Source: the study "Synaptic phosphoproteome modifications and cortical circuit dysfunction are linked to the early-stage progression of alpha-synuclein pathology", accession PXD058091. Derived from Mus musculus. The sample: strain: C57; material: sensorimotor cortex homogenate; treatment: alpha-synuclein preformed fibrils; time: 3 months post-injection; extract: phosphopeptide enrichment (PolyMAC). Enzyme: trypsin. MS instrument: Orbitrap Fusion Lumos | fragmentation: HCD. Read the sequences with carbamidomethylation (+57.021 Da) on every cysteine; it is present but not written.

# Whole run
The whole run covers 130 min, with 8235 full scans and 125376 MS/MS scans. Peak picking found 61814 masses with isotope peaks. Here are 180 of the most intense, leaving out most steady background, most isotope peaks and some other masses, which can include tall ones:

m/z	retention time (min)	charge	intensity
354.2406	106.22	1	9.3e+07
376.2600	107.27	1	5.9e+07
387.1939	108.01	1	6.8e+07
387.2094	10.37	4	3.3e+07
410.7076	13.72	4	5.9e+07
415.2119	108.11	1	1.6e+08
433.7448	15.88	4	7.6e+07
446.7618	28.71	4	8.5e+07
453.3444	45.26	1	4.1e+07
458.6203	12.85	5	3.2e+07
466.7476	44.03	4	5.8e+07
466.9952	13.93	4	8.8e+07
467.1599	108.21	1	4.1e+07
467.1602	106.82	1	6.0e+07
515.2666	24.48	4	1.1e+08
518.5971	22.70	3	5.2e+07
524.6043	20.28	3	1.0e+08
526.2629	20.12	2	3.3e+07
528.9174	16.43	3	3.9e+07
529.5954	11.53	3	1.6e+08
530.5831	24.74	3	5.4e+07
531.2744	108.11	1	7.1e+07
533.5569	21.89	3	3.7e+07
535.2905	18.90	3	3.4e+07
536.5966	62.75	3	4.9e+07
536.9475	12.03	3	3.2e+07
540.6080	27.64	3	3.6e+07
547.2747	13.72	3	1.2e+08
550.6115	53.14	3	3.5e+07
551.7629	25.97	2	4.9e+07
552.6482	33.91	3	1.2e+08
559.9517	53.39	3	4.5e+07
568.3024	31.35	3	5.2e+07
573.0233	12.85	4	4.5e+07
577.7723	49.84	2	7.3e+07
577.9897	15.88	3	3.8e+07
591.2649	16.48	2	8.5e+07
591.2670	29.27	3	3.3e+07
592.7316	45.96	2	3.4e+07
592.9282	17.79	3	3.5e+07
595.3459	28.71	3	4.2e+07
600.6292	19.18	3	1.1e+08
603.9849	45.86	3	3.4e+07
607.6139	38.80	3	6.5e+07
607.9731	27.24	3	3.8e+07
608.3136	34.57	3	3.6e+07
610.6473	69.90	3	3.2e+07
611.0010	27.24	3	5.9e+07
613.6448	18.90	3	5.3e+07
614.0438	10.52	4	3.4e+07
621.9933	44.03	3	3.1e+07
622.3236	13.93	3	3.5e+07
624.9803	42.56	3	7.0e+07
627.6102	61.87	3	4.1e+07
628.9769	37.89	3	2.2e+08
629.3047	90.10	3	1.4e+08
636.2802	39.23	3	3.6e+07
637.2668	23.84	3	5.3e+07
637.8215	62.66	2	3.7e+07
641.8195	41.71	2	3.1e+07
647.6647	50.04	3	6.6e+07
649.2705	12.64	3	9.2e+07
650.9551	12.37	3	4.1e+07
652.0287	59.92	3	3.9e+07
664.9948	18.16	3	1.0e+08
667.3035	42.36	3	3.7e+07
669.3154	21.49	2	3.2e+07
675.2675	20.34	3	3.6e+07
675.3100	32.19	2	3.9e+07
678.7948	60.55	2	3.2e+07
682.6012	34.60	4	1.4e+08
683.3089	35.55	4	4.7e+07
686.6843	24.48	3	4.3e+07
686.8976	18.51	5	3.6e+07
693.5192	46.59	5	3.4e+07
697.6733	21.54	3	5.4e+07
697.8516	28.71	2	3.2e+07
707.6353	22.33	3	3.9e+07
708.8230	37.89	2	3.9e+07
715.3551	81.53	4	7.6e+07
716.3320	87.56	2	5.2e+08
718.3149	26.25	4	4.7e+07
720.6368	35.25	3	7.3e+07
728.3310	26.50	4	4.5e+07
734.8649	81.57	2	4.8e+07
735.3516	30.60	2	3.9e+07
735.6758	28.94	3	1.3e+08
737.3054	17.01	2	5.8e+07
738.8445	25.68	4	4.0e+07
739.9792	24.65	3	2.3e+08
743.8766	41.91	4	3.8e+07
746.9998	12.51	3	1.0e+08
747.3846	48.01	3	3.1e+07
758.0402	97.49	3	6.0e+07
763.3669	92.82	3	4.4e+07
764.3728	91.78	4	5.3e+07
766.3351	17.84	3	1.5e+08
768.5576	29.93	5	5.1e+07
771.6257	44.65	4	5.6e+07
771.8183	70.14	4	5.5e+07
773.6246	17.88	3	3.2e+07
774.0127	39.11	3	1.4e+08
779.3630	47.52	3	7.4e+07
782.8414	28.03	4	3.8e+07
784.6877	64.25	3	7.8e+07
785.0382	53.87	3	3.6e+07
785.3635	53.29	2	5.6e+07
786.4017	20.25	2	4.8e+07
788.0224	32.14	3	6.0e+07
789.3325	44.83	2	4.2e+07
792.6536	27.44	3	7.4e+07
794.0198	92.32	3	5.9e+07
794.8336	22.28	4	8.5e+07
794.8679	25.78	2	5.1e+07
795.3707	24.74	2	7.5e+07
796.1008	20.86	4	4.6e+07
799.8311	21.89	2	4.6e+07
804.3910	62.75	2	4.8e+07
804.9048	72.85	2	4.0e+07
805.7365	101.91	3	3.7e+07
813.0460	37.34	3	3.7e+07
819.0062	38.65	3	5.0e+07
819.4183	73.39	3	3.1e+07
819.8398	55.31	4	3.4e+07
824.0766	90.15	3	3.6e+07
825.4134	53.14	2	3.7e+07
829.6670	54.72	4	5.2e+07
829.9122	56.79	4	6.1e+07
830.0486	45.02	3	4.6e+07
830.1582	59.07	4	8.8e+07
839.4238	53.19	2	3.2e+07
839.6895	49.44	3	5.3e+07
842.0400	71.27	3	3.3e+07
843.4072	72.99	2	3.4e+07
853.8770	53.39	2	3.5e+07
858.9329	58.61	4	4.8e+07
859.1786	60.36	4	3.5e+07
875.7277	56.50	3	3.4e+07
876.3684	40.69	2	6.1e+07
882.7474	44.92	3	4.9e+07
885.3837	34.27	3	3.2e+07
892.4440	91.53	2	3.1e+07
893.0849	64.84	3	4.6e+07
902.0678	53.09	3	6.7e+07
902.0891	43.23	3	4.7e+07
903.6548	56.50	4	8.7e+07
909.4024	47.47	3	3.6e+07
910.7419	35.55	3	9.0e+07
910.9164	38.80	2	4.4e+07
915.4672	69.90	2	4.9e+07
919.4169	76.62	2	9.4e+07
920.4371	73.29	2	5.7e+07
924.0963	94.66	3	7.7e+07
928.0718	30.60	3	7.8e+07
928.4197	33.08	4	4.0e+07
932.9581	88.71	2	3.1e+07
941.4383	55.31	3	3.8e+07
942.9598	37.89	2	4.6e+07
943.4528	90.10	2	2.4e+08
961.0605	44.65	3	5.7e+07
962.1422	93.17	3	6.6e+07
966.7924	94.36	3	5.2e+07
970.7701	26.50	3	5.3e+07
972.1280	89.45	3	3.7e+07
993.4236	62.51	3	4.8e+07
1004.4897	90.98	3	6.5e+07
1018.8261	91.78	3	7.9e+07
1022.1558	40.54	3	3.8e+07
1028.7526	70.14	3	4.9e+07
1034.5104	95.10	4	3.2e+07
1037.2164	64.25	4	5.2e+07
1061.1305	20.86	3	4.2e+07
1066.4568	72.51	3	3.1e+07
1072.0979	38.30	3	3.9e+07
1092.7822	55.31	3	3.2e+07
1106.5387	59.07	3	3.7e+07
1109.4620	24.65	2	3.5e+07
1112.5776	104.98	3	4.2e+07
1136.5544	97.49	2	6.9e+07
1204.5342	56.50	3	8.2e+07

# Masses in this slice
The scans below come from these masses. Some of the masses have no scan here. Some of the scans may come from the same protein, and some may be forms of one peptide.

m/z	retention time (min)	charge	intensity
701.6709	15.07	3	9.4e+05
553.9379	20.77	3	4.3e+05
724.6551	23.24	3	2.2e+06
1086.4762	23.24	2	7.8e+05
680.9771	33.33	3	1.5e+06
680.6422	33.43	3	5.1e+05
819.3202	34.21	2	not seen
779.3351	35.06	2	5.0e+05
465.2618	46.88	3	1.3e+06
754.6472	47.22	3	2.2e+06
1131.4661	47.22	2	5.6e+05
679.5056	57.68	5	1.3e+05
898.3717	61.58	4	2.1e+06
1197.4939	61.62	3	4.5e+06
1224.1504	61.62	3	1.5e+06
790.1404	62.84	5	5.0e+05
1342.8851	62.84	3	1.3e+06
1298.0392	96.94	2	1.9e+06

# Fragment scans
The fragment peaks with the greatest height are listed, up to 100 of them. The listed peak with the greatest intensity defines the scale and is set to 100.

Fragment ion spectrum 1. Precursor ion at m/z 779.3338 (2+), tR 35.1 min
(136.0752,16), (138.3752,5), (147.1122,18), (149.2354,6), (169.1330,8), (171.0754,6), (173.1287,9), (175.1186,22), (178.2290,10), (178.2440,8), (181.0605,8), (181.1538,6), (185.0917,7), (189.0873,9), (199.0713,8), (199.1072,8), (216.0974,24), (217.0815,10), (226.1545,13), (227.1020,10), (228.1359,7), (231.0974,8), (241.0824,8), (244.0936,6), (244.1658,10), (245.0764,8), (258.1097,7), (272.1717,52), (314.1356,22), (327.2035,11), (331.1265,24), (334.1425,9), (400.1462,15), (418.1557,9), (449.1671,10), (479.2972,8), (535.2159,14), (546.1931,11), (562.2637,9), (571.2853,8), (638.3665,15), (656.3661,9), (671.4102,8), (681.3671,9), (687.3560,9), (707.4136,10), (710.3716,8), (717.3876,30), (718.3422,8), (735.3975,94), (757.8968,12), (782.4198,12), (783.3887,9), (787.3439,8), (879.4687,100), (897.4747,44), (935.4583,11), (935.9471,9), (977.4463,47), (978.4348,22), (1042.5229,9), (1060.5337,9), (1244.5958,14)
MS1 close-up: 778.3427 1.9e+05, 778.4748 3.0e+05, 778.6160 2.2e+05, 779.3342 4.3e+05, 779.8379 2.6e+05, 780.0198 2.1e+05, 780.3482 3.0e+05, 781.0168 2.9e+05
First choice: SQDSYPGSPSLS(ph)PR
Confidence: 60%
Lower-ranked matches: SQDSYPGS(ph)PSLSPR (30%); SQDSYPGSPS(ph)LSPR (10%)
Too few site-determining ions to place the modification firmly.
From: Ran-binding protein 10 (Ranbp10, Q6VN19)
Matched peaks for the first candidate: 879.4687 = y9-H3PO4, 272.1717 = y2, 977.4463 = y9, 331.1265 = b3, 216.0974 = b2, 175.1186 = y1, 136.0752 = imm(Y), 400.1462 = b4-H2O, 638.3665 = y6-H3PO4, 1244.5958 = y12-H3PO4, 782.4198 = y8-H3PO4, 418.1557 = b4, 1042.5229 = y10-H3PO4, 199.0713 = b2-NH3

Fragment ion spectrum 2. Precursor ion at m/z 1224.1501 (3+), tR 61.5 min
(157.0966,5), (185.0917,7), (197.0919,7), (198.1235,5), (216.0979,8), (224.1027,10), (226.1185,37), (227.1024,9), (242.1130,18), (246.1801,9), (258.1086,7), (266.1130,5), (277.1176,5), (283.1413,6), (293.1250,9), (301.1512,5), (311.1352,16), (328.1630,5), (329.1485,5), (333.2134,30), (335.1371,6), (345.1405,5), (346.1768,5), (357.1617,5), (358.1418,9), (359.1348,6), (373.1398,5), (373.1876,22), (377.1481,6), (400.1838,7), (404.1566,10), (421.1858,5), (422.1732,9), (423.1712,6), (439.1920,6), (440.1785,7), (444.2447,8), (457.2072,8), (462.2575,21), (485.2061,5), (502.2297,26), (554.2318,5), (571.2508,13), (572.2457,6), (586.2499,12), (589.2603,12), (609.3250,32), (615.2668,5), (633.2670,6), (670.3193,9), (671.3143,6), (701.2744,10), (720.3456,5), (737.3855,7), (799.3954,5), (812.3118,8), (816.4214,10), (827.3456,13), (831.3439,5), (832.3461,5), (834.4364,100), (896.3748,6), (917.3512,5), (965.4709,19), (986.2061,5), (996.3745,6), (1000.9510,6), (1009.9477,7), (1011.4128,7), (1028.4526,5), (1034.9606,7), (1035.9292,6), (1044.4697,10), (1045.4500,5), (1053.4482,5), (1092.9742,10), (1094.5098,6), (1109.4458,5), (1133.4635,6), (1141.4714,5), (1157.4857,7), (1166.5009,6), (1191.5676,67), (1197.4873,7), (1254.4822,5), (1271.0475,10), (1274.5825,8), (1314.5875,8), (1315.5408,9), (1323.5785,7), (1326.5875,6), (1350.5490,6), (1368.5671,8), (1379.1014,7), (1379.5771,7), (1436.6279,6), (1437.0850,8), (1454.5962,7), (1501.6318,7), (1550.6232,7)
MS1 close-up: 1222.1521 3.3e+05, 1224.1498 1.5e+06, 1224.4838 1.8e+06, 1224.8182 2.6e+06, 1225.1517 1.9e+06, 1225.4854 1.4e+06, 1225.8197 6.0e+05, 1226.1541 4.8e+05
First choice: GPSSQEDESGGLEDS(ph)PDRGACST(ph)PEMPQFESVK
Confidence: 40%
Lower-ranked matches: GPSSQEDESGGLEDS(ph)PDRGACS(ph)TPEMPQFESVK (30%); GPSSQEDESGGLEDSPDRGACS(ph)T(ph)PEMPQFESVK (20%)
Too few site-determining ions to place the modification firmly.
From: Erythrocyte membrane protein band 4.1 like 1 (Epb41l1, E9PV14)
Matched peaks for the first candidate: 834.4364 = y7, 1191.5676 = y10, 226.1185 = internal-PQ, 609.3250 = y5, 333.2134 = y3, 502.2297 = internal-PQFE, 373.1876 = internal-PQF, 462.2575 = y4, 965.4709 = y8, 242.1130 = b3, 311.1352 = b4-H2O, 589.2603 = internal-PQFES, 586.2499 = b6, 224.1027 = b3-H2O, 816.4214 = y7-H2O, 1092.9742 = y19-H3PO4++, 701.2744 = b7, 246.1801 = y2, 227.1024 = internal-PE, 358.1418 = internal-PEM, 216.0979 = internal-SQ, 812.3118 = b8-H2O, 444.2447 = y4-H2O, 457.2072 = b5, 185.0917 = internal-PS, 258.1086 = internal-QE, 440.1785 = b5-NH3, 400.1838 = internal-PSSQ, 737.3855 = y6, 439.1920 = b5-H2O, 1094.5098 = y9, 157.0966 = internal-PS-CO, 301.1512 = a4, 357.1617 = internal-MPQ, 329.1485 = b4, 198.1235 = internal-PQ-CO, 720.3456 = y6-NH3, 917.3512 = b9, 277.1176 = internal-FE, 345.1405 = internal-SQE

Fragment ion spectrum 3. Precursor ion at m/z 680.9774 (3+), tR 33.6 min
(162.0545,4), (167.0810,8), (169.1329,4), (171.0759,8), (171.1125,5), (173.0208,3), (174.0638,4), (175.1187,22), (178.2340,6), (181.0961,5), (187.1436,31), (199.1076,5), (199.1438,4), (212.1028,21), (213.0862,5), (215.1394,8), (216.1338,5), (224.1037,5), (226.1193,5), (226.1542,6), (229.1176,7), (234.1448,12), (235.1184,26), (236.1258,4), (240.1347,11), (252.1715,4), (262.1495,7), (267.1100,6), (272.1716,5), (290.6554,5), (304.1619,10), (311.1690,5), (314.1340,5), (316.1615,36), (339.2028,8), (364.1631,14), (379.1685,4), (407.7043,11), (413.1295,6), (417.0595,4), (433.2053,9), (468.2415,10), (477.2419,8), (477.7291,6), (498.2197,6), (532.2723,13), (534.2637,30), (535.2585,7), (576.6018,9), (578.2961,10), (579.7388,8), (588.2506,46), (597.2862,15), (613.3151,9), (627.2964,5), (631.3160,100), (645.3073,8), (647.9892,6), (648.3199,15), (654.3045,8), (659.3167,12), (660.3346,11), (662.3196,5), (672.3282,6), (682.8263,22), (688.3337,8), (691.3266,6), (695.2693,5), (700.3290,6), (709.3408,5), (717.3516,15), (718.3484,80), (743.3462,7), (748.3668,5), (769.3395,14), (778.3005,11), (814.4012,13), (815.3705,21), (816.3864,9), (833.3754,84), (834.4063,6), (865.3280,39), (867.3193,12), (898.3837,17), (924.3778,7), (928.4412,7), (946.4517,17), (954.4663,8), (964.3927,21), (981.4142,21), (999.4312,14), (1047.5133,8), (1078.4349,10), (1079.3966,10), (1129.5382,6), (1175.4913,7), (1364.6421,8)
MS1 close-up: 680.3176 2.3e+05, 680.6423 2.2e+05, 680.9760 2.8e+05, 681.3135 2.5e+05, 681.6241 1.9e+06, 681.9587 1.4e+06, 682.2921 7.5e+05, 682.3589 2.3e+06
First choice: TLPHEPPSEAS(ph)PGQVEER at M+1
Confidence: 95%
Lower-ranked matches: none found
From: Erythrocyte membrane protein band 4.1 like 1 (Epb41l1, E9PV14)
Matched peaks: 718.3484 = y6 isotope, 187.1436 = a2, 175.1187 = y1, 682.8263 = y13-H3PO4++, 964.3927 = y8-NH3, 981.4142 = y8, 717.3516 = y6, 648.3199 = prec-H3PO4+++ isotope, 364.1631 = internal-PHE, 814.4012 = y7, 532.2723 = y4, 407.7043 = y7++, 660.3346 = y5, 578.2961 = b5, 304.1619 = y2, 433.2053 = y3, 954.4663 = y9-H3PO4, 215.1394 = b2, 1364.6421 = y13-H3PO4, 700.3290 = y6-NH3, 647.9892 = prec-H3PO4+++, 477.7291 = y9-H3PO4++, 314.1340 = internal-PSE

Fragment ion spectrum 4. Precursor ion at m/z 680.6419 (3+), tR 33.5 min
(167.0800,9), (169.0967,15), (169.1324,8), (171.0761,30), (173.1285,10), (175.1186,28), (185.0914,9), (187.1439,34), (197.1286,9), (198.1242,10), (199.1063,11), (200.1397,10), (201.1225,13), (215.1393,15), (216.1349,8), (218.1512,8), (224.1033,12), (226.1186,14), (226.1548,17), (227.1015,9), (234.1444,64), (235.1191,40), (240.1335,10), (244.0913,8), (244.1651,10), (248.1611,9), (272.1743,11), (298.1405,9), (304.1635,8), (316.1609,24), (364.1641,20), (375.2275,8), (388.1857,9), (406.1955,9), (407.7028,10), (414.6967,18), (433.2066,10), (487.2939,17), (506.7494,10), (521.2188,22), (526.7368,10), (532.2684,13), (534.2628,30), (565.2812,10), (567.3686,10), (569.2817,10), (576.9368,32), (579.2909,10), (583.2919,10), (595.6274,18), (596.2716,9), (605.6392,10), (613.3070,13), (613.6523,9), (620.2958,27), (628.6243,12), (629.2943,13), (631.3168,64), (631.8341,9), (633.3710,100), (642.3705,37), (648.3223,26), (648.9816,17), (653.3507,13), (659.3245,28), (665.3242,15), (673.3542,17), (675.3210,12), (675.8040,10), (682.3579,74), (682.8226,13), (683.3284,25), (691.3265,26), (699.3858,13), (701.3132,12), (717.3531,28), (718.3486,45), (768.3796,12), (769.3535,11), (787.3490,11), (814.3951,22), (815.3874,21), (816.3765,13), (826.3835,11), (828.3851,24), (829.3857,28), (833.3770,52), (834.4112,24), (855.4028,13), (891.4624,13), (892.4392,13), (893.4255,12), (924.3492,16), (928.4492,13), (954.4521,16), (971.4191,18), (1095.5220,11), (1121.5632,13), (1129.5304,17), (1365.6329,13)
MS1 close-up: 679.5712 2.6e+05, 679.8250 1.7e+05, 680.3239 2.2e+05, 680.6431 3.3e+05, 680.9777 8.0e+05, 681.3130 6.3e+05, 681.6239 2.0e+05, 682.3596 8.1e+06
First choice: TLPHEPPSEAS(ph)PGQVEER
Confidence: 80%
Lower-ranked matches: TLPHEPPS(ph)EASPGQVEER (10%)
Too few site-determining ions to place the modification firmly.
From: Erythrocyte membrane protein band 4.1 like 1 (Epb41l1, E9PV14)
Matched peaks for the first candidate: 187.1439 = a2, 717.3531 = y6, 175.1186 = y1, 814.3951 = y7, 954.4521 = y9-H3PO4, 215.1393 = b2, 682.8226 = y13-H3PO4++, 532.2684 = y4, 613.3070 = b12-H3PO4++, 433.2066 = y3, 407.7028 = y7++, 197.1286 = b2-H2O, 304.1635 = y2

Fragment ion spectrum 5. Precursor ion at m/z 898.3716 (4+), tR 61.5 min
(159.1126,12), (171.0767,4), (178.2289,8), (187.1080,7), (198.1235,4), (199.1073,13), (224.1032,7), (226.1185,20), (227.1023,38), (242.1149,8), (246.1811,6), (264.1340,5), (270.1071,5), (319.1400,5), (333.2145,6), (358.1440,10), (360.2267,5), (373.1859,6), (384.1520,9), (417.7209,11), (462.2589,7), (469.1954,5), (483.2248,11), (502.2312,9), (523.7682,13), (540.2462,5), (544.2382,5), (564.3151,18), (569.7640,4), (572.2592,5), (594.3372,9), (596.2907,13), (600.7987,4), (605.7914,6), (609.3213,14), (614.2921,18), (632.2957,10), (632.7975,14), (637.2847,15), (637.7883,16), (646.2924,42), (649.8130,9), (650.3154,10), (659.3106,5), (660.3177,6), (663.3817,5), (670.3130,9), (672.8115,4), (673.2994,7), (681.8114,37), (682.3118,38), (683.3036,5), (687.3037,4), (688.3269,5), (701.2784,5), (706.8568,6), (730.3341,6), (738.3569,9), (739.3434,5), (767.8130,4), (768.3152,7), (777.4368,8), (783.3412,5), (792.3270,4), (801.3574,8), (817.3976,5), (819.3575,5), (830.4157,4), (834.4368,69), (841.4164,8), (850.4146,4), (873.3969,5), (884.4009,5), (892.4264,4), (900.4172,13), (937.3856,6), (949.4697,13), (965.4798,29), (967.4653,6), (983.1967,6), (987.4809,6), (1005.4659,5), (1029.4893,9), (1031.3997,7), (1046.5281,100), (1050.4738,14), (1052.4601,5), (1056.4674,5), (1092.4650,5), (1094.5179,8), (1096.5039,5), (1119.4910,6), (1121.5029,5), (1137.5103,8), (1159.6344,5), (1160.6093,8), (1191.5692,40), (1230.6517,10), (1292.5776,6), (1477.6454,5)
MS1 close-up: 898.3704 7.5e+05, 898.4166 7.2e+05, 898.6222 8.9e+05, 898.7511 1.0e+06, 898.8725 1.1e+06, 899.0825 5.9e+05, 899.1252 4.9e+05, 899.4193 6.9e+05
First choice: GPSSQEDESGGLEDS(ph)PDRGACSTPEMPQFESVK
Confidence: 45%
Lower-ranked matches: GPSSQEDES(ph)GGLEDSPDRGACSTPEMPQFESVK (25%); GPSSQEDESGGLEDSPDRGACST(ph)PEMPQFESVK (10%); GPSS(ph)QEDESGGLEDSPDRGACSTPEMPQFESVK (5%); something else (15%)
Too few site-determining ions to place the modification firmly.
From: Erythrocyte membrane protein band 4.1 like 1 (Epb41l1, E9PV14)
Matched peaks for the first candidate: 834.4368 = y7, 1191.5692 = y10, 682.3118 = y12-NH3++ isotope, 681.8114 = y12-NH3++, 965.4798 = y8, 609.3213 = y5, 596.2907 = y10++, 417.7209 = y7++, 358.1440 = internal-PEM, 502.2312 = internal-PQFE, 1094.5179 = y9, 242.1149 = b3, 1031.3997 = b11, 462.2589 = y4, 224.1032 = b3-H2O, 333.2145 = y3, 373.1859 = internal-PQF, 246.1811 = y2, 817.3976 = y7-NH3, 701.2784 = b7, 688.3269 = internal-PQFESV

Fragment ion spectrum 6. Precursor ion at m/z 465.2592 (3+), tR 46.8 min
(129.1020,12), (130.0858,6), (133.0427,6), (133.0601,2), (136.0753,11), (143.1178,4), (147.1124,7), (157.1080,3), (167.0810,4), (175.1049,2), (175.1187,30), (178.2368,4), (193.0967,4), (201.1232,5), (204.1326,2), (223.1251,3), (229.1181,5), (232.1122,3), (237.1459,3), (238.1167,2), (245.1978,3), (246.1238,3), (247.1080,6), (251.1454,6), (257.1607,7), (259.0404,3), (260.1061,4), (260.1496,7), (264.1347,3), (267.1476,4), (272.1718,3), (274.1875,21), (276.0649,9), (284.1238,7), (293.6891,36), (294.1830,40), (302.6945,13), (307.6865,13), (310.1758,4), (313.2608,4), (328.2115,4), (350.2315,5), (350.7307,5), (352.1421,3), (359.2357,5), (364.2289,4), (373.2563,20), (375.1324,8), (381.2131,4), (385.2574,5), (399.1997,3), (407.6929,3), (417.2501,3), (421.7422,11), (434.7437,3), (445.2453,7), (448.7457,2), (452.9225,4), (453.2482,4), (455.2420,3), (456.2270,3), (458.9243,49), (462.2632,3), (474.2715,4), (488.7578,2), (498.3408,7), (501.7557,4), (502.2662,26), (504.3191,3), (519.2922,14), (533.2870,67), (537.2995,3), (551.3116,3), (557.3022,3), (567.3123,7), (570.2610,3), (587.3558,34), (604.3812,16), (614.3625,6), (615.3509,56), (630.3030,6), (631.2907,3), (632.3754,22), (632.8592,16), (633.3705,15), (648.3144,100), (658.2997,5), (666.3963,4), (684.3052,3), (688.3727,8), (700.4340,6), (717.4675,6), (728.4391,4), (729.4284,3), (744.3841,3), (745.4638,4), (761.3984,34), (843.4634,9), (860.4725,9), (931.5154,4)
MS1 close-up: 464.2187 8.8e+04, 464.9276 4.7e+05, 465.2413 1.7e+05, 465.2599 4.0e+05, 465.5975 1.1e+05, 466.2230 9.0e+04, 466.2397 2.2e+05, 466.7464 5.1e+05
First choice: YILDKIDKEEK
Confidence: 55%
Lower-ranked matches: something else (45%)
From: Bromodomain PHD finger transcription factor (Bptf, A2A654), if the peptide is right
Matched peaks: 648.3144 = y5, 533.2870 = y4, 615.3509 = b5-H2O, 761.3984 = y6, 633.3705 = b5, 129.1020 = y1-H2O, 136.0753 = imm(Y), 843.4634 = b7-H2O, 147.1124 = y1, 445.2453 = y7++, 130.0858 = y1-NH3, 630.3030 = y5-H2O, 381.2131 = y6++, 728.4391 = b6-H2O, 267.1476 = y4++, 729.4284 = b6-NH3, 631.2907 = y5-NH3, 744.3841 = y6-NH3

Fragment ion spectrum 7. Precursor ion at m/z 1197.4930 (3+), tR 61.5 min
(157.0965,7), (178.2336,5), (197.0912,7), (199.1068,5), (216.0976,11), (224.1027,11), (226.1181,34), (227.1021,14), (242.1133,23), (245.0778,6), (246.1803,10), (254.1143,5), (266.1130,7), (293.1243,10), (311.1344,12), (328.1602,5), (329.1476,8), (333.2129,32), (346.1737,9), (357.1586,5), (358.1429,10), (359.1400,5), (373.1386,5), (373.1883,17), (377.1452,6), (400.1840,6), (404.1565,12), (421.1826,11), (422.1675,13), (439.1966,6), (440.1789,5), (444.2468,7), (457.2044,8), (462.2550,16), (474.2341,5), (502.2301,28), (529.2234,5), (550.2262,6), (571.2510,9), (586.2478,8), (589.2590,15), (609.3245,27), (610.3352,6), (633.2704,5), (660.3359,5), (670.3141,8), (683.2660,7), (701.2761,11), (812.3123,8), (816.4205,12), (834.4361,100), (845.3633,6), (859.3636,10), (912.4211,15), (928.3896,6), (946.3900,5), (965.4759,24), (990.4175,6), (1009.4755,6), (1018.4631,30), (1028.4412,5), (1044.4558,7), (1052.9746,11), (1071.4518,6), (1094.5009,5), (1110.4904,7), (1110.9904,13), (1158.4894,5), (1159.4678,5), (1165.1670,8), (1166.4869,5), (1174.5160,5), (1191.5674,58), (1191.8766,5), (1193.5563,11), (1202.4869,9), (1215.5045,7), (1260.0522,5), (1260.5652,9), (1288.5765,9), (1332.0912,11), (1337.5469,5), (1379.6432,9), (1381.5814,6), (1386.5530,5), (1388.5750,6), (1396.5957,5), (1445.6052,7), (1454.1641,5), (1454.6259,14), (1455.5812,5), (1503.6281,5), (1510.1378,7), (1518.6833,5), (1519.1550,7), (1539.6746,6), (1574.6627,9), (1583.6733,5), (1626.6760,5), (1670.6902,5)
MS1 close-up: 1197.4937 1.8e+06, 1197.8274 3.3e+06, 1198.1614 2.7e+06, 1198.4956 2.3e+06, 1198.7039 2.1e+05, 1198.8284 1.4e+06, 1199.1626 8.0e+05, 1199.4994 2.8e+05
First choice: GPSSQEDESGGLEDS(ph)PDRGACSTPEMPQFESVK
Confidence: 99%
Lower-ranked matches: none found
From: Erythrocyte membrane protein band 4.1 like 1 (Epb41l1, E9PV14)
Matched peaks: 834.4361 = y7, 1191.5674 = y10, 226.1181 = internal-PQ, 333.2129 = y3, 1018.4631 = y18++, 502.2301 = internal-PQFE, 609.3245 = y5, 965.4759 = y8, 242.1133 = b3, 373.1883 = internal-PQF, 462.2550 = y4, 912.4211 = y16++, 589.2590 = internal-PQFES, 227.1021 = internal-PE, 1110.9904 = y20-H3PO4++ isotope, 311.1344 = b4-H2O, 816.4205 = y7-H2O, 701.2761 = b7, 216.0976 = internal-SQ, 1052.9746 = y19-H3PO4++, 1332.0912 = y25-H3PO4++, 224.1027 = b3-H2O, 246.1803 = y2, 358.1429 = internal-PEM, 1288.5765 = y24-H3PO4++, 1379.6432 = y12, 457.2044 = b5, 586.2478 = b6, 329.1476 = b4, 812.3123 = b8-H2O, 1110.4904 = y20-H3PO4++, 444.2468 = y4-H2O, 683.2660 = b7-H2O, 1445.6052 = y26++, 400.1840 = internal-PSSQ, 1539.6746 = y13, 439.1966 = b5-H2O, 245.0778 = internal-ED, 1159.4678 = y20++, 529.2234 = internal-PSSQE, 1094.5009 = y9, 357.1586 = internal-MPQ, 199.1068 = internal-TP, 474.2341 = y8-H2O++, 1337.5469 = y24++, 1396.5957 = y26-H3PO4++, 1260.0522 = y23-H3PO4++, 440.1789 = b5-NH3

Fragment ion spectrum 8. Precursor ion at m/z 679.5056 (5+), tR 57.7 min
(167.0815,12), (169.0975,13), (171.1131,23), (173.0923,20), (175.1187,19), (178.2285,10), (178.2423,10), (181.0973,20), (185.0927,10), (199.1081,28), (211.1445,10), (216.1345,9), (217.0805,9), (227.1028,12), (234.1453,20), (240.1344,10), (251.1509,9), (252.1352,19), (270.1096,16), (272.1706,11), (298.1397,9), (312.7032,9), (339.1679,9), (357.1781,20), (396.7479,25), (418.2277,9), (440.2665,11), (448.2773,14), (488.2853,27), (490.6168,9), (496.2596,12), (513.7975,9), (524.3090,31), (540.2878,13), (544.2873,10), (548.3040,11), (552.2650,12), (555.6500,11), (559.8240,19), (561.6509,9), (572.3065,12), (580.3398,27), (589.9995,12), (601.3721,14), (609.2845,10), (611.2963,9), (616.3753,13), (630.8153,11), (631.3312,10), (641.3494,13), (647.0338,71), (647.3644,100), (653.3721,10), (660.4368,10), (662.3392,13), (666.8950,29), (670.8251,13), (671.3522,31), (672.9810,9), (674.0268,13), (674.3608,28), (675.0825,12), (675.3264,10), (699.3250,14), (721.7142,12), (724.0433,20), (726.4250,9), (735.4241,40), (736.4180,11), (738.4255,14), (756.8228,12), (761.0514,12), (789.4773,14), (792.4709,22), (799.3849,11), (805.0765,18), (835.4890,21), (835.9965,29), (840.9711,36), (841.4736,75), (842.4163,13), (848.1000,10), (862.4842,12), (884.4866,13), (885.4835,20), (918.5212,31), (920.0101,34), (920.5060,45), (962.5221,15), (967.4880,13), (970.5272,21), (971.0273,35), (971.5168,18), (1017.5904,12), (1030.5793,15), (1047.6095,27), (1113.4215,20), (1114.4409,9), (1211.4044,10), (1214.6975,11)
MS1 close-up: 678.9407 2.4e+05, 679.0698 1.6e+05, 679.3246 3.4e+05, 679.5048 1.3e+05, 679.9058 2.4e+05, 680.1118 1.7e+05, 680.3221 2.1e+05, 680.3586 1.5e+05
First choice: APES(ph)DTGDEDQDQERDAVFLKDNHLAIER
Confidence: 60%
Lower-ranked matches: APESDT(ph)GDEDQDQERDAVFLKDNHLAIER (30%)
Too few site-determining ions to place the modification firmly.
From: Erythrocyte membrane protein band 4.1 like 1 (Epb41l1, E9PV14)
Matched peaks for the first candidate: 488.2853 = y4, 175.1187 = y1, 738.4255 = y6, 601.3721 = y5, 169.0975 = b2, 967.4880 = y8, 548.3040 = y9++, 298.1397 = b3, 418.2277 = y7-NH3++

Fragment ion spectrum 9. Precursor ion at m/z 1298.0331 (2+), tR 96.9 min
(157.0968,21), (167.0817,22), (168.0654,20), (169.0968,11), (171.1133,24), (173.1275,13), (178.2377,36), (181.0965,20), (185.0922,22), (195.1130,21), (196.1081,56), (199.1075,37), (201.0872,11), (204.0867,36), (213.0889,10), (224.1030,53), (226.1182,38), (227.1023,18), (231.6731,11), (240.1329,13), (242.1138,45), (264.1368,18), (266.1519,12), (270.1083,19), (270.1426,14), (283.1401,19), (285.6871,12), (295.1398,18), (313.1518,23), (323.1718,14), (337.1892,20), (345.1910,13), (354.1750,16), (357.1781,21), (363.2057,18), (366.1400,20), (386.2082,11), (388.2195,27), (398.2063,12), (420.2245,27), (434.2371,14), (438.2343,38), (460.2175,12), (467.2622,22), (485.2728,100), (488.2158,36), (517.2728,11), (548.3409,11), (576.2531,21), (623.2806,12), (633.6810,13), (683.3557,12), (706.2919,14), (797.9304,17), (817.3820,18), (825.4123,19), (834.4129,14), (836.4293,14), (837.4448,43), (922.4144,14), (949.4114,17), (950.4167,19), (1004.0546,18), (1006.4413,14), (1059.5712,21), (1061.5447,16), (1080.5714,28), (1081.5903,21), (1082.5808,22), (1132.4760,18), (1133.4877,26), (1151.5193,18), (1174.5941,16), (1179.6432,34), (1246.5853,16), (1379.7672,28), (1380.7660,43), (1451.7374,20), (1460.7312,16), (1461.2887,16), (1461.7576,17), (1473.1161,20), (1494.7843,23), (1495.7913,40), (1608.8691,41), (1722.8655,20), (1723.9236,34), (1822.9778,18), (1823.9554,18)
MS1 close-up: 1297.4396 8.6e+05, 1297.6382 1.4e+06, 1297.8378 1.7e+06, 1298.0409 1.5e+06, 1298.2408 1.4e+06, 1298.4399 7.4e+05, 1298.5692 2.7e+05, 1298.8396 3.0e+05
First choice: QPPPPPPAS(ph)GSS(ph)AS(ph)GPGRGGRGGGGGR
Confidence: 20%
Lower-ranked matches: QPPPPPPAS(ph)GS(ph)SAS(ph)GPGRGGRGGGGGR (20%); QPPPPPPAS(ph)GS(ph)S(ph)ASGPGRGGRGGGGGR (15%); QPPPPPPASGS(ph)S(ph)AS(ph)GPGRGGRGGGGGR (5%); something else (40%)
Too few site-determining ions to place the modification firmly.
From: Bromodomain PHD finger transcription factor (Bptf, A2A654), if the peptide is right
Matched peaks for the first candidate: 226.1182 = b2, 420.2245 = b4, 1133.4877 = b25-H3PO4++, 950.4167 = b9 isotope, 949.4114 = b9, 323.1718 = b3, 1006.4413 = b10, 460.2175 = y6, 517.2728 = b5

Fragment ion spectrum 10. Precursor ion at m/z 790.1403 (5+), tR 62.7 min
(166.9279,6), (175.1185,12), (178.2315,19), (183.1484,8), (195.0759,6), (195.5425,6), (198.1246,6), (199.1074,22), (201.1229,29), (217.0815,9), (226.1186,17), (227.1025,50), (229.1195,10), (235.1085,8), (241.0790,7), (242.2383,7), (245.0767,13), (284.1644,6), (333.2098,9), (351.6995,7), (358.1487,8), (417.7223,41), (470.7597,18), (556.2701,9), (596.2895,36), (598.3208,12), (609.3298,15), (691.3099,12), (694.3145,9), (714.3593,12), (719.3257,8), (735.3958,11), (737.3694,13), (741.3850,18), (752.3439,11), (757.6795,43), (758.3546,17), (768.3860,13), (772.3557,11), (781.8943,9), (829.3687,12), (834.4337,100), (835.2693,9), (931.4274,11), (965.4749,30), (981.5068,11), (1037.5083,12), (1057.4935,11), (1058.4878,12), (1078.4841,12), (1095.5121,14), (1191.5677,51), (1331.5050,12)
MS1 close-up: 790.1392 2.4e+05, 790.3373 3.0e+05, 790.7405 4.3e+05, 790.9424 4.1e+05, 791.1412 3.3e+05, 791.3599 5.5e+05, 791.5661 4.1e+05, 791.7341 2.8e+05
Relative to scan 7, the neutral mass is about 356.21 Da heavier. The peaks in common include scan 7's y3, y5, y7, y8 and y10. Shifted by that mass: that scan's b3 to 598.3208 (b6 here), b7 to 1057.4935 (b10 here).
First choice: DLKGPSSQEDESGGLEDS(ph)PDRGACSTPEMPQFESVK
Confidence: 50%
Lower-ranked matches: DLKGPSSQEDESGGLEDSPDRGACST(ph)PEMPQFESVK (15%); DLKGPSSQEDES(ph)GGLEDSPDRGACSTPEMPQFESVK (10%); DLKGPSSQEDESGGLEDSPDRGACS(ph)TPEMPQFESVK (5%); something else (20%)
Too few site-determining ions to place the modification firmly.
From: Erythrocyte membrane protein band 4.1 like 1 (Epb41l1, E9PV14)
Matched peaks for the first candidate: 834.4337 = y7, 1191.5677 = y10, 227.1025 = internal-PE, 417.7223 = y7++, 596.2895 = y10++, 965.4749 = y8, 201.1229 = a2, 199.1074 = b4-NH3++, 226.1186 = internal-PQ, 609.3298 = y5, 245.0767 = internal-ED, 737.3694 = y6, 598.3208 = b6, 1058.4878 = b10 isotope, 1057.4935 = b10, 229.1195 = b2, 333.2098 = y3, 217.0815 = internal-ES, 694.3145 = b14++, 198.1246 = internal-PQ-CO

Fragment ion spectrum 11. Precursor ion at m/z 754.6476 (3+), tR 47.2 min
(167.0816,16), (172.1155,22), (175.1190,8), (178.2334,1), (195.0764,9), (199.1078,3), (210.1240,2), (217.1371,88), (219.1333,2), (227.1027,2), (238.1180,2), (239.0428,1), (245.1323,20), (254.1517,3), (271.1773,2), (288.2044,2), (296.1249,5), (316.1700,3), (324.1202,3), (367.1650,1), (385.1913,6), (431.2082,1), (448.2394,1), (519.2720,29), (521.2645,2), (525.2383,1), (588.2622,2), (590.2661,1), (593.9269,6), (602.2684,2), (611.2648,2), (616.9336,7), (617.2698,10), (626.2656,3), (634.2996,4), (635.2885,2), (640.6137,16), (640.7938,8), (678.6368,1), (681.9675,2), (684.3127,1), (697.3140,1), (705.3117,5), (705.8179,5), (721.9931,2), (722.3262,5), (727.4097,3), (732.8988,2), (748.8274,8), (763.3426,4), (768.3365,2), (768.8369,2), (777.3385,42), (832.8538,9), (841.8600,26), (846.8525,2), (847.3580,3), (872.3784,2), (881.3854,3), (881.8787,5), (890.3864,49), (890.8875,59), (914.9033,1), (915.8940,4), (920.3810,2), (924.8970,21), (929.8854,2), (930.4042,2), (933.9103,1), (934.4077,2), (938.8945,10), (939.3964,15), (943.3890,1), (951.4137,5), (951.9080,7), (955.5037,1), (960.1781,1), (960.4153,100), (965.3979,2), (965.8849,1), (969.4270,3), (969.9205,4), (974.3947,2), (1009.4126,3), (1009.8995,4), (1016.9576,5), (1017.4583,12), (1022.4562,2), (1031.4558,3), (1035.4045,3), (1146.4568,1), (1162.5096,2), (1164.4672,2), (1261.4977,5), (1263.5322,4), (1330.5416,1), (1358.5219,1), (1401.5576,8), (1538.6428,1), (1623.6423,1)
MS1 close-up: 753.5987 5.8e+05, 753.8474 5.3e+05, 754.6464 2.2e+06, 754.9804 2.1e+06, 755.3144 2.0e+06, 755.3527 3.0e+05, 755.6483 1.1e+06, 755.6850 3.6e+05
First choice: MIAS(ph)PEGSETMREEDACLR
Confidence: 99%
Lower-ranked matches: none found
From: Erythrocyte membrane protein band 4.1 like 1 (Epb41l1, E9PV14)
Matched peaks: 960.4153 = y17-H3PO4++, 217.1371 = a2, 890.8875 = y15++ isotope, 890.3864 = y15++, 777.3385 = y13++, 519.2720 = y4, 841.8600 = y14++, 924.8970 = y16-H3PO4++, 245.1323 = b2, 1017.4583 = y18-H3PO4++ isotope, 617.2698 = y5-NH3, 832.8538 = y14-H2O++, 175.1190 = y1, 748.8274 = y12++, 640.7938 = y10++, 385.1913 = b4-H3PO4, 705.8179 = y11++ isotope, 1016.9576 = y18-H3PO4++, 722.3262 = prec-H3PO4+++ isotope, 881.8787 = y15-NH3++, 705.3117 = y11++, 634.2996 = y5, 763.3426 = y6, 1035.4045 = b18-H2O++, 1009.4126 = y17++, 1031.4558 = y8-NH3, 199.1078 = internal-PE-CO, 316.1700 = b3, 881.3854 = y15-H2O++, 1162.5096 = y9-NH3, 768.8369 = y13-H2O++ isotope, 227.1027 = internal-PE, 721.9931 = prec-H3PO4+++, 768.3365 = y13-H2O++, 271.1773 = y2-NH3, 288.2044 = y2, 590.2661 = y9++, 448.2394 = y3, 431.2082 = y3-NH3, 239.0428 = internal-AS(ph)

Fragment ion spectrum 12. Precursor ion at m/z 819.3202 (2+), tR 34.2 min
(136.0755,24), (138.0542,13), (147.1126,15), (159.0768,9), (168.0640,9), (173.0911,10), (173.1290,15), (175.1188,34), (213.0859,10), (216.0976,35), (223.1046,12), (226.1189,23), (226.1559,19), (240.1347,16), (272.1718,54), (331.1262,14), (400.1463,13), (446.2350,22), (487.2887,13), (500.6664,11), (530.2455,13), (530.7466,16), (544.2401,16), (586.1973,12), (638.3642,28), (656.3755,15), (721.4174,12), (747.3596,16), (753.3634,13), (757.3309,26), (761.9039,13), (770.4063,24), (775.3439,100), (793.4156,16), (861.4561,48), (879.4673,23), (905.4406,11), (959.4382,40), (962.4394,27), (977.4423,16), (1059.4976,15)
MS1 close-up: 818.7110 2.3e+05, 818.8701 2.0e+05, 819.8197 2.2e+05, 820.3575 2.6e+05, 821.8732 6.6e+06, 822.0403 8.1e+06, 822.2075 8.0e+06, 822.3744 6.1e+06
First choice: SQDS(ph)YPGS(ph)PSLSPR
Confidence: 45%
Lower-ranked matches: SQDS(ph)YPGSPSLS(ph)PR (40%); SQDS(ph)YPGSPS(ph)LSPR (5%)
Too few site-determining ions to place the modification firmly.
From: Ran-binding protein 10 (Ranbp10, Q6VN19)
Matched peaks for the first candidate: 272.1718 = y2, 959.4382 = y9-H2O, 216.0976 = b2, 175.1188 = y1, 638.3642 = y6-H2O, 136.0755 = imm(Y), 879.4673 = y9-H3PO4, 977.4423 = y9, 656.3755 = y6, 331.1262 = b3, 400.1463 = b4-H3PO4

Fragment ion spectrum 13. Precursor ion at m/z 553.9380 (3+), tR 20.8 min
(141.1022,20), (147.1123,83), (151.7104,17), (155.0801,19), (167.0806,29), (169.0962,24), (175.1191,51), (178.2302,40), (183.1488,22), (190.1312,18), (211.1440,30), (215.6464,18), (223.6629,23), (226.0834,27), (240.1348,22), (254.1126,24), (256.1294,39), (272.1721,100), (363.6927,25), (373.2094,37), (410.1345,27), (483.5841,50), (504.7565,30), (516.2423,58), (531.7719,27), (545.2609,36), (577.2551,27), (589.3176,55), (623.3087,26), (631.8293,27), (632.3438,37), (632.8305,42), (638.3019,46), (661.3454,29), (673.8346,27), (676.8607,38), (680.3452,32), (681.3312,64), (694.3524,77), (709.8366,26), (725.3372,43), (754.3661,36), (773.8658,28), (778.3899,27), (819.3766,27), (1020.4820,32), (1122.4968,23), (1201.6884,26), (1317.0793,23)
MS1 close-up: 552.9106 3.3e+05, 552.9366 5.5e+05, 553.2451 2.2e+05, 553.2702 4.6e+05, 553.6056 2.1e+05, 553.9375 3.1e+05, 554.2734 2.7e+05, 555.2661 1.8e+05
First choice: LPSSPASPS(ph)PKGTPEK
Confidence: 50%
Lower-ranked matches: LPSSPASPSPKGT(ph)PEK (35%); something else (15%)
Too few site-determining ions to place the modification firmly.
From: Erythrocyte membrane protein band 4.1 like 1 (Epb41l1, E9PV14)
Matched peaks for the first candidate: 147.1123 = y1, 516.2423 = y15+++, 589.3176 = y12-H3PO4++, 638.3019 = y12++, 725.3372 = y14++, 632.8305 = y13-H3PO4++, 256.1294 = internal-SPA, 373.2094 = y3, 545.2609 = y10-H2O++, 1020.4820 = y9, 211.1440 = b2, 773.8658 = y15++, 183.1488 = a2

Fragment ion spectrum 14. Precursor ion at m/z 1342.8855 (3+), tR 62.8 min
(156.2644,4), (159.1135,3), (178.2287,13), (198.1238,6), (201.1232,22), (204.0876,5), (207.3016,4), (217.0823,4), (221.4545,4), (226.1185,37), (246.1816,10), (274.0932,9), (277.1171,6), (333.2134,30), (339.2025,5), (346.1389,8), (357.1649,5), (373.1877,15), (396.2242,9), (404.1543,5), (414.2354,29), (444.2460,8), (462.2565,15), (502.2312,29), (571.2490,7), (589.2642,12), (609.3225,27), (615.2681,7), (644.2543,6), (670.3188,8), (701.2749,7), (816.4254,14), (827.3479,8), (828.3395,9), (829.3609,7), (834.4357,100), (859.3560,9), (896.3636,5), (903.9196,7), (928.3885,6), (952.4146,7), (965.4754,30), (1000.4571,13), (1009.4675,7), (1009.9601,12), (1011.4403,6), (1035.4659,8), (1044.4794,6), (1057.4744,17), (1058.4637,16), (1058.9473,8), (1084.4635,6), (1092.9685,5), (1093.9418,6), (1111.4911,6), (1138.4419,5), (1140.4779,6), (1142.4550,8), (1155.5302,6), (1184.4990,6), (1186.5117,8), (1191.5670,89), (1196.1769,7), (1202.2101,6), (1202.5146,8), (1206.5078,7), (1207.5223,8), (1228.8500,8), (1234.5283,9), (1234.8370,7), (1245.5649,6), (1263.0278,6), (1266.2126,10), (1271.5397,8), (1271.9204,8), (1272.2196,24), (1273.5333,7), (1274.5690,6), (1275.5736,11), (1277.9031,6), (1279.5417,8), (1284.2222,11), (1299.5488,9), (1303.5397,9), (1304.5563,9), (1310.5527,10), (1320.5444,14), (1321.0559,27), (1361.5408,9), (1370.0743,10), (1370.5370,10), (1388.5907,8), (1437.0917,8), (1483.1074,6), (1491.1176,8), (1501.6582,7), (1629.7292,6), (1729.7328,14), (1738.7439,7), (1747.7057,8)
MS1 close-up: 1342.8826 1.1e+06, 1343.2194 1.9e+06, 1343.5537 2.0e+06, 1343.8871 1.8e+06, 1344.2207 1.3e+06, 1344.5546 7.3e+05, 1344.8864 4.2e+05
Compared with scan 7, this peptide measures about 436.18 Da heavier. The peaks in common include scan 7's y2, y3, y4, y5, y7, y8 and y10.
First choice: DLKGPSSQEDESGGLEDS(ph)PDRGACST(ph)PEMPQFESVK
Confidence: 60%
Lower-ranked matches: DLKGPSSQEDESGGLEDS(ph)PDRGACS(ph)TPEMPQFESVK (40%)
Too few site-determining ions to place the modification firmly.
From: Erythrocyte membrane protein band 4.1 like 1 (Epb41l1, E9PV14)
Matched peaks for the first candidate: 834.4357 = y7, 1191.5670 = y10, 226.1185 = internal-PQ, 333.2134 = y3, 965.4754 = y8, 502.2312 = internal-PQFE, 414.2354 = b4, 609.3225 = y5, 1321.0559 = y22++ isotope, 201.1232 = a2, 1057.4744 = b10, 1058.4637 = y18++, 462.2565 = y4, 373.1877 = internal-PQF, 1320.5444 = y22++, 816.4254 = y7-H2O, 589.2642 = internal-PQFES, 1009.9601 = y18-H3PO4++ isotope, 246.1816 = y2, 396.2242 = b4-H2O, 1271.5397 = y22-H3PO4++, 1747.7057 = y15, 1186.5117 = b11, 444.2460 = y4-H2O, 1009.4675 = y18-H3PO4++, 1273.5333 = b12, 952.4146 = y16++, 1155.5302 = b23-H3PO4++, 198.1238 = internal-PQ-CO, 1245.5649 = a12, 1140.4779 = b21++, 277.1171 = internal-FE, 644.2543 = internal-PSSQED, 1629.7292 = b16, 1092.9685 = y19-H3PO4++, 339.2025 = b3-H2O, 217.0823 = internal-ES

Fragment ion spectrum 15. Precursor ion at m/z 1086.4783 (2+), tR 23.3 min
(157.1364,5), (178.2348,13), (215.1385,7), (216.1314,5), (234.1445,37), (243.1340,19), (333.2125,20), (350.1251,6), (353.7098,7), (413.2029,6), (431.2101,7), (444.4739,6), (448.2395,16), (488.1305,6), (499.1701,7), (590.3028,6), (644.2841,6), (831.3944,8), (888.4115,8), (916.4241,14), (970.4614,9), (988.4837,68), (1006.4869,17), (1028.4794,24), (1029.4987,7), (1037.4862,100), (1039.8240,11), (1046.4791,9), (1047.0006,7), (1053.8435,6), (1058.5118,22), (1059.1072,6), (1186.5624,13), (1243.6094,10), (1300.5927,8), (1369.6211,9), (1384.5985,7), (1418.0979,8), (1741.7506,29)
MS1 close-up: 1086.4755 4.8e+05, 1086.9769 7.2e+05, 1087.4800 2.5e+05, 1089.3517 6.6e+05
First choice: LETSLQDRDQGGS(ph)QEDVSK
Confidence: 99%
Lower-ranked matches: none found
From: Erythrocyte membrane protein band 4.1 like 1 (Epb41l1, E9PV14)
Matched peaks: 1037.4862 = prec-H3PO4++, 234.1445 = y2, 1741.7506 = y15, 1058.5118 = b9, 333.2125 = y3, 243.1340 = b2, 448.2395 = y4, 916.4241 = y17-H3PO4++, 1186.5624 = b10, 1243.6094 = b11, 1369.6211 = b13-H3PO4, 888.4115 = y9-H3PO4, 1300.5927 = b12, 831.3944 = y8-H3PO4, 431.2101 = b4, 215.1385 = a2, 413.2029 = b4-H2O, 216.1314 = y2-H2O

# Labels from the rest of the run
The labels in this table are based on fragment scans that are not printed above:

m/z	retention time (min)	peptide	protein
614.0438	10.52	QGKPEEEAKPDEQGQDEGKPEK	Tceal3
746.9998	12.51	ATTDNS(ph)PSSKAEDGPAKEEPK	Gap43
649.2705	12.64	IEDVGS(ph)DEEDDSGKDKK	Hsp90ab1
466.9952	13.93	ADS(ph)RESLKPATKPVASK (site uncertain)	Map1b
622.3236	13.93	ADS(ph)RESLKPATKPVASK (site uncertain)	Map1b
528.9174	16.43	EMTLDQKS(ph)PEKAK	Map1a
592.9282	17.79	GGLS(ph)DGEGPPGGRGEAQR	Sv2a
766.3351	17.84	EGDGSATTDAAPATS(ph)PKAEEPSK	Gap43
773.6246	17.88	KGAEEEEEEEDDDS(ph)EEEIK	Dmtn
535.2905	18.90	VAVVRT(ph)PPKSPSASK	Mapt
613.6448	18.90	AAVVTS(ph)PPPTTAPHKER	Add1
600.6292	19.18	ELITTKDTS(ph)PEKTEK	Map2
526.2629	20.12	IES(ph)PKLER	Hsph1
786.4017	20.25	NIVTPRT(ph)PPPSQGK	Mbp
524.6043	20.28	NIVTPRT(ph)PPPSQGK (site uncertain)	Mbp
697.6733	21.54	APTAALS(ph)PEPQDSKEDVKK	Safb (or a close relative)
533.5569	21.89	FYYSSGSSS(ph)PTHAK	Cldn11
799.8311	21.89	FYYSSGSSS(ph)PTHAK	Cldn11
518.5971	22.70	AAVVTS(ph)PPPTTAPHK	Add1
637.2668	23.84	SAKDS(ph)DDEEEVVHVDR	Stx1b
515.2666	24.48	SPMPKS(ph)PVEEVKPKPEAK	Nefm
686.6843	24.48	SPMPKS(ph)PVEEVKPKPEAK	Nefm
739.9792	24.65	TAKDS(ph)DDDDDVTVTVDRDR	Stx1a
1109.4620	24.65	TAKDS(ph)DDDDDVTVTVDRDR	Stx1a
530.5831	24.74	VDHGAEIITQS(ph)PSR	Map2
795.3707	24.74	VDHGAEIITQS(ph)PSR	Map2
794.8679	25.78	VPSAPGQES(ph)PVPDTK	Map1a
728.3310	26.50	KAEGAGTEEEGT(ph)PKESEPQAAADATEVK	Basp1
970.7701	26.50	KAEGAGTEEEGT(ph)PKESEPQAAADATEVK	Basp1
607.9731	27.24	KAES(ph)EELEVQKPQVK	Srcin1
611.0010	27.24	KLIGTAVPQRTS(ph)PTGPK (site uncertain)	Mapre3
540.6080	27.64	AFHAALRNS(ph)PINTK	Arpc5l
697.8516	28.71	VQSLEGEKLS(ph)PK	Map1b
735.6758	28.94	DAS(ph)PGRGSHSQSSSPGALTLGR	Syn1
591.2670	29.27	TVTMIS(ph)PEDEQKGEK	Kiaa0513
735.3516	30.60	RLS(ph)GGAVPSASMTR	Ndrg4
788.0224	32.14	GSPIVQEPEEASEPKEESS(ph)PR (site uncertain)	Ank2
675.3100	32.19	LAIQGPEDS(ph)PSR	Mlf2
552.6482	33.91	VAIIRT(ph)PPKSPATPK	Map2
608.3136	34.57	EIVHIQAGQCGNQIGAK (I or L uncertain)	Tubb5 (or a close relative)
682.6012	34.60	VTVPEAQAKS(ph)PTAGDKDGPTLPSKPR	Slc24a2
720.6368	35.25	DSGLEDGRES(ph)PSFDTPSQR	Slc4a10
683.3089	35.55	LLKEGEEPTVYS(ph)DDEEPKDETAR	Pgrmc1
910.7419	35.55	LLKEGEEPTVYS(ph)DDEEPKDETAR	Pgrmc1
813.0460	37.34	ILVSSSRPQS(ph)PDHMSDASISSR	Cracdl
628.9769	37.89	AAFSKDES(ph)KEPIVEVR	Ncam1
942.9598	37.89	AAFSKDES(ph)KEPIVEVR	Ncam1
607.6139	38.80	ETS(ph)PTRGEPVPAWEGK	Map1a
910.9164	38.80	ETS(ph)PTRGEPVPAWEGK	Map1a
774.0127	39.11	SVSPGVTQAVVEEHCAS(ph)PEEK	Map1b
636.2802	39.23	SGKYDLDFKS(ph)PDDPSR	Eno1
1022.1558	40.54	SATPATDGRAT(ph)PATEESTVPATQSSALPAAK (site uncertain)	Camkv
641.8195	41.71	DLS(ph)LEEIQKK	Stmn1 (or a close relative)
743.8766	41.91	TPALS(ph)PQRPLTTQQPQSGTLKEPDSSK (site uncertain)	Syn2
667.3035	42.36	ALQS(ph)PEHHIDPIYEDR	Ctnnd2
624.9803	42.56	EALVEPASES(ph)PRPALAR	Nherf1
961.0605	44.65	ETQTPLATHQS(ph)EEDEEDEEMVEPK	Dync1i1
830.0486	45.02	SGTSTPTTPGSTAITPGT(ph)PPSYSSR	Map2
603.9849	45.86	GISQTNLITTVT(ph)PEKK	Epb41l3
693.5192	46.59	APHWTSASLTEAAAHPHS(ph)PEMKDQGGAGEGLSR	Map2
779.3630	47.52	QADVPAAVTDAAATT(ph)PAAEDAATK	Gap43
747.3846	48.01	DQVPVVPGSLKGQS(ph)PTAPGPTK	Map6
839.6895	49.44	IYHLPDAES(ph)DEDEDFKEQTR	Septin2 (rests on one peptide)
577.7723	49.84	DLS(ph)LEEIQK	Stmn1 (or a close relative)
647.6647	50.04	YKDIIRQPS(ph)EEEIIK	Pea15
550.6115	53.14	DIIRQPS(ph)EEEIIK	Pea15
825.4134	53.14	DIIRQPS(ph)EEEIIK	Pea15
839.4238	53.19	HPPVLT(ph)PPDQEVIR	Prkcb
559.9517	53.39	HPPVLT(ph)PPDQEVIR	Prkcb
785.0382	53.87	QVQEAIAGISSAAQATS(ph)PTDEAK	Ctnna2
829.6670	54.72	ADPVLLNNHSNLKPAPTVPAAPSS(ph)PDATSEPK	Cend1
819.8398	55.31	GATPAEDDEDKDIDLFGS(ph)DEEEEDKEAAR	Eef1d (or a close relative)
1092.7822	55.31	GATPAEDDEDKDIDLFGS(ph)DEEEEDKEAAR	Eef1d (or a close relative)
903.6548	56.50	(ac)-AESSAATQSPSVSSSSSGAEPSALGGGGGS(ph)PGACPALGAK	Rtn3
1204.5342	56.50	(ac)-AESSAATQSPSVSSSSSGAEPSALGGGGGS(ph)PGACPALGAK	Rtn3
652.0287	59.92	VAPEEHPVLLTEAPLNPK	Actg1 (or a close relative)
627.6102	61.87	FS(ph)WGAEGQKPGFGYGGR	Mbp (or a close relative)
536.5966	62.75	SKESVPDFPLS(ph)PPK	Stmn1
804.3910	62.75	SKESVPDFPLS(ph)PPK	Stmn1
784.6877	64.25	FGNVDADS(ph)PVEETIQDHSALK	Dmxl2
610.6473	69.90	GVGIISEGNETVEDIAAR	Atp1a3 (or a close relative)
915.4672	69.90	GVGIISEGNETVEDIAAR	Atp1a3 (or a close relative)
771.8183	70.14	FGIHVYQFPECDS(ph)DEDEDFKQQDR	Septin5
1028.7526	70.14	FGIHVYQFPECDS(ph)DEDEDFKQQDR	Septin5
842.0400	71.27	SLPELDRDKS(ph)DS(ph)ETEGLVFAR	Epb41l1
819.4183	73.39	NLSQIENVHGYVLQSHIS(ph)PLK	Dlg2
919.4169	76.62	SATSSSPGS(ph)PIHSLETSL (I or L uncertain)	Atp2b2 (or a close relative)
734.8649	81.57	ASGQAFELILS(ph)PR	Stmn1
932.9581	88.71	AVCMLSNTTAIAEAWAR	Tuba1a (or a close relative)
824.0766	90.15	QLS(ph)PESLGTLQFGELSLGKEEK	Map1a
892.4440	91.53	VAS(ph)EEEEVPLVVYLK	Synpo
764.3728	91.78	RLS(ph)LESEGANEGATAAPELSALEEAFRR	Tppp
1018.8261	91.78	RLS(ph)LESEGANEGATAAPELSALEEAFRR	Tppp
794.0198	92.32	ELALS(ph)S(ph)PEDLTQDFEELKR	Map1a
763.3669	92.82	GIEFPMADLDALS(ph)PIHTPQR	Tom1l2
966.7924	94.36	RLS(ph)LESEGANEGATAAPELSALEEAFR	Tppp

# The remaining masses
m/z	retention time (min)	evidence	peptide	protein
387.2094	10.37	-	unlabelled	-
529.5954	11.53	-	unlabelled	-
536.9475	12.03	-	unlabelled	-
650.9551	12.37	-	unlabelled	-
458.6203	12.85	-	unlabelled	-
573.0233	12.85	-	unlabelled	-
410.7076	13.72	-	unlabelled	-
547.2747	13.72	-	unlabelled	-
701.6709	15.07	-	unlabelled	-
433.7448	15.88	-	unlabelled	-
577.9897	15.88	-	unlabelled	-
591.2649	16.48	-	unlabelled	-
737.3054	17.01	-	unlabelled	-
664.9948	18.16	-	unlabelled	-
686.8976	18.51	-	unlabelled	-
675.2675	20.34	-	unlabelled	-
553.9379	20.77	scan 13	LPSSPASPS(ph)PKGTPEK (site uncertain)	Epb41l1
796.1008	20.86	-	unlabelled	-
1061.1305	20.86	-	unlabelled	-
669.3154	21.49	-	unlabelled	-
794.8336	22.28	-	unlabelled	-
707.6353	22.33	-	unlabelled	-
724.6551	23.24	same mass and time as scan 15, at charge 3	LETSLQDRDQGGS(ph)QEDVSK	Epb41l1
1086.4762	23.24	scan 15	LETSLQDRDQGGS(ph)QEDVSK	Epb41l1
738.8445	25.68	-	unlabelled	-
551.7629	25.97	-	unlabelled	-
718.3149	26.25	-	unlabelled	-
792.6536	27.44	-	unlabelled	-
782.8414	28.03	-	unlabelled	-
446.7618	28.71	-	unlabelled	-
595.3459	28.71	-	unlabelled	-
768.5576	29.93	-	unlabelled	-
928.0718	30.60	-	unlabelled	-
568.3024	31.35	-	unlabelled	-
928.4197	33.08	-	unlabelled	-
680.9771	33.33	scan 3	TLPHEPPSEAS(ph)PGQVEER at M+1	Epb41l1
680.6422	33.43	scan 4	TLPHEPPSEAS(ph)PGQVEER (site uncertain)	Epb41l1
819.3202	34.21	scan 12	SQDS(ph)YPGS(ph)PSLSPR (site uncertain)	Ranbp10
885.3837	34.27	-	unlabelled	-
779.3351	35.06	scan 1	SQDSYPGSPSLS(ph)PR (site uncertain)	Ranbp10
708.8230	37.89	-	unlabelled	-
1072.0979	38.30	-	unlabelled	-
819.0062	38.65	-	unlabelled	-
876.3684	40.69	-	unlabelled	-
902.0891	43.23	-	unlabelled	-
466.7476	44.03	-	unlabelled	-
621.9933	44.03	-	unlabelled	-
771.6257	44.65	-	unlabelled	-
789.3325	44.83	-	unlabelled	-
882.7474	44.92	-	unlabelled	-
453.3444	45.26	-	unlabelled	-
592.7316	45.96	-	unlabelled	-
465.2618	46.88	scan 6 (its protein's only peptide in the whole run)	YILDKIDKEEK (uncertain)	Bptf, if the peptide is right (rests on one peptide)
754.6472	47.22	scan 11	MIAS(ph)PEGSETMREEDACLR	Epb41l1
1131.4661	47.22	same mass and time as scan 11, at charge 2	MIAS(ph)PEGSETMREEDACLR	Epb41l1
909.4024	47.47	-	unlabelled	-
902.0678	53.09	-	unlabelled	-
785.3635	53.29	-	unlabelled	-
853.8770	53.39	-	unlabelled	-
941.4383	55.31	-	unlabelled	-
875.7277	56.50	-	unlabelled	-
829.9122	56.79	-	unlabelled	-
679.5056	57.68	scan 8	APES(ph)DTGDEDQDQERDAVFLKDNHLAIER (site uncertain)	Epb41l1
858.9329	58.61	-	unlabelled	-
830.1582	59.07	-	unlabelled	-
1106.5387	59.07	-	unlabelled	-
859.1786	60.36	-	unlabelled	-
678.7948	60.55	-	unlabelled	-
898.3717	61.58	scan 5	GPSSQEDESGGLEDS(ph)PDRGACSTPEMPQFESVK (site uncertain)	Epb41l1
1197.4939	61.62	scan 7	GPSSQEDESGGLEDS(ph)PDRGACSTPEMPQFESVK	Epb41l1
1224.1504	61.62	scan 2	GPSSQEDESGGLEDS(ph)PDRGACST(ph)PEMPQFESVK (site uncertain)	Epb41l1
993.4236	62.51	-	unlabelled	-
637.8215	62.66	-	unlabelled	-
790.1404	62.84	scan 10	DLKGPSSQEDESGGLEDS(ph)PDRGACSTPEMPQFESVK (site uncertain)	Epb41l1
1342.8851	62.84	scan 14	DLKGPSSQEDESGGLEDS(ph)PDRGACST(ph)PEMPQFESVK (site uncertain)	Epb41l1
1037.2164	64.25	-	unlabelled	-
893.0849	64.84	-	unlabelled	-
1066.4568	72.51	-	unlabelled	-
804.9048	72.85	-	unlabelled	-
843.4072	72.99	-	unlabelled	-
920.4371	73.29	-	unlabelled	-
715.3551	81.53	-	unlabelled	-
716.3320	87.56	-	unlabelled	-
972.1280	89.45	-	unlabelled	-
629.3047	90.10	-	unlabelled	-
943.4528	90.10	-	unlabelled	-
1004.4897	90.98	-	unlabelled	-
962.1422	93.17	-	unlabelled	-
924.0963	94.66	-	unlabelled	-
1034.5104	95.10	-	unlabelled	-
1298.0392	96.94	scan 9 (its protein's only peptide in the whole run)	QPPPPPPAS(ph)GSS(ph)AS(ph)GPGRGGRGGGGGR (only a guess)	Bptf, if the peptide is right (rests on one peptide)
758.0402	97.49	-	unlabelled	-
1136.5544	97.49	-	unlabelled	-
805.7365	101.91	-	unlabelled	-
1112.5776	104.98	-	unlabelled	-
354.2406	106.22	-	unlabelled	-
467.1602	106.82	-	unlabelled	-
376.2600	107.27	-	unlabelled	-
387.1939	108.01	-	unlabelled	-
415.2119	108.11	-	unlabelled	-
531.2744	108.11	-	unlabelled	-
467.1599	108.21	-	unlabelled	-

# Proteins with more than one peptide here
- Scans 2, 3, 4, 5, 7, 8, 10, 11, 13, 14 and 15: 7 peptides of Erythrocyte membrane protein band 4.1 like 1 (Epb41l1, E9PV14). These scans cover residues 537-552, 632-650, 1065-1083, 1110-1127, 1252-1280 and 1337-1372 of its 1556 residues.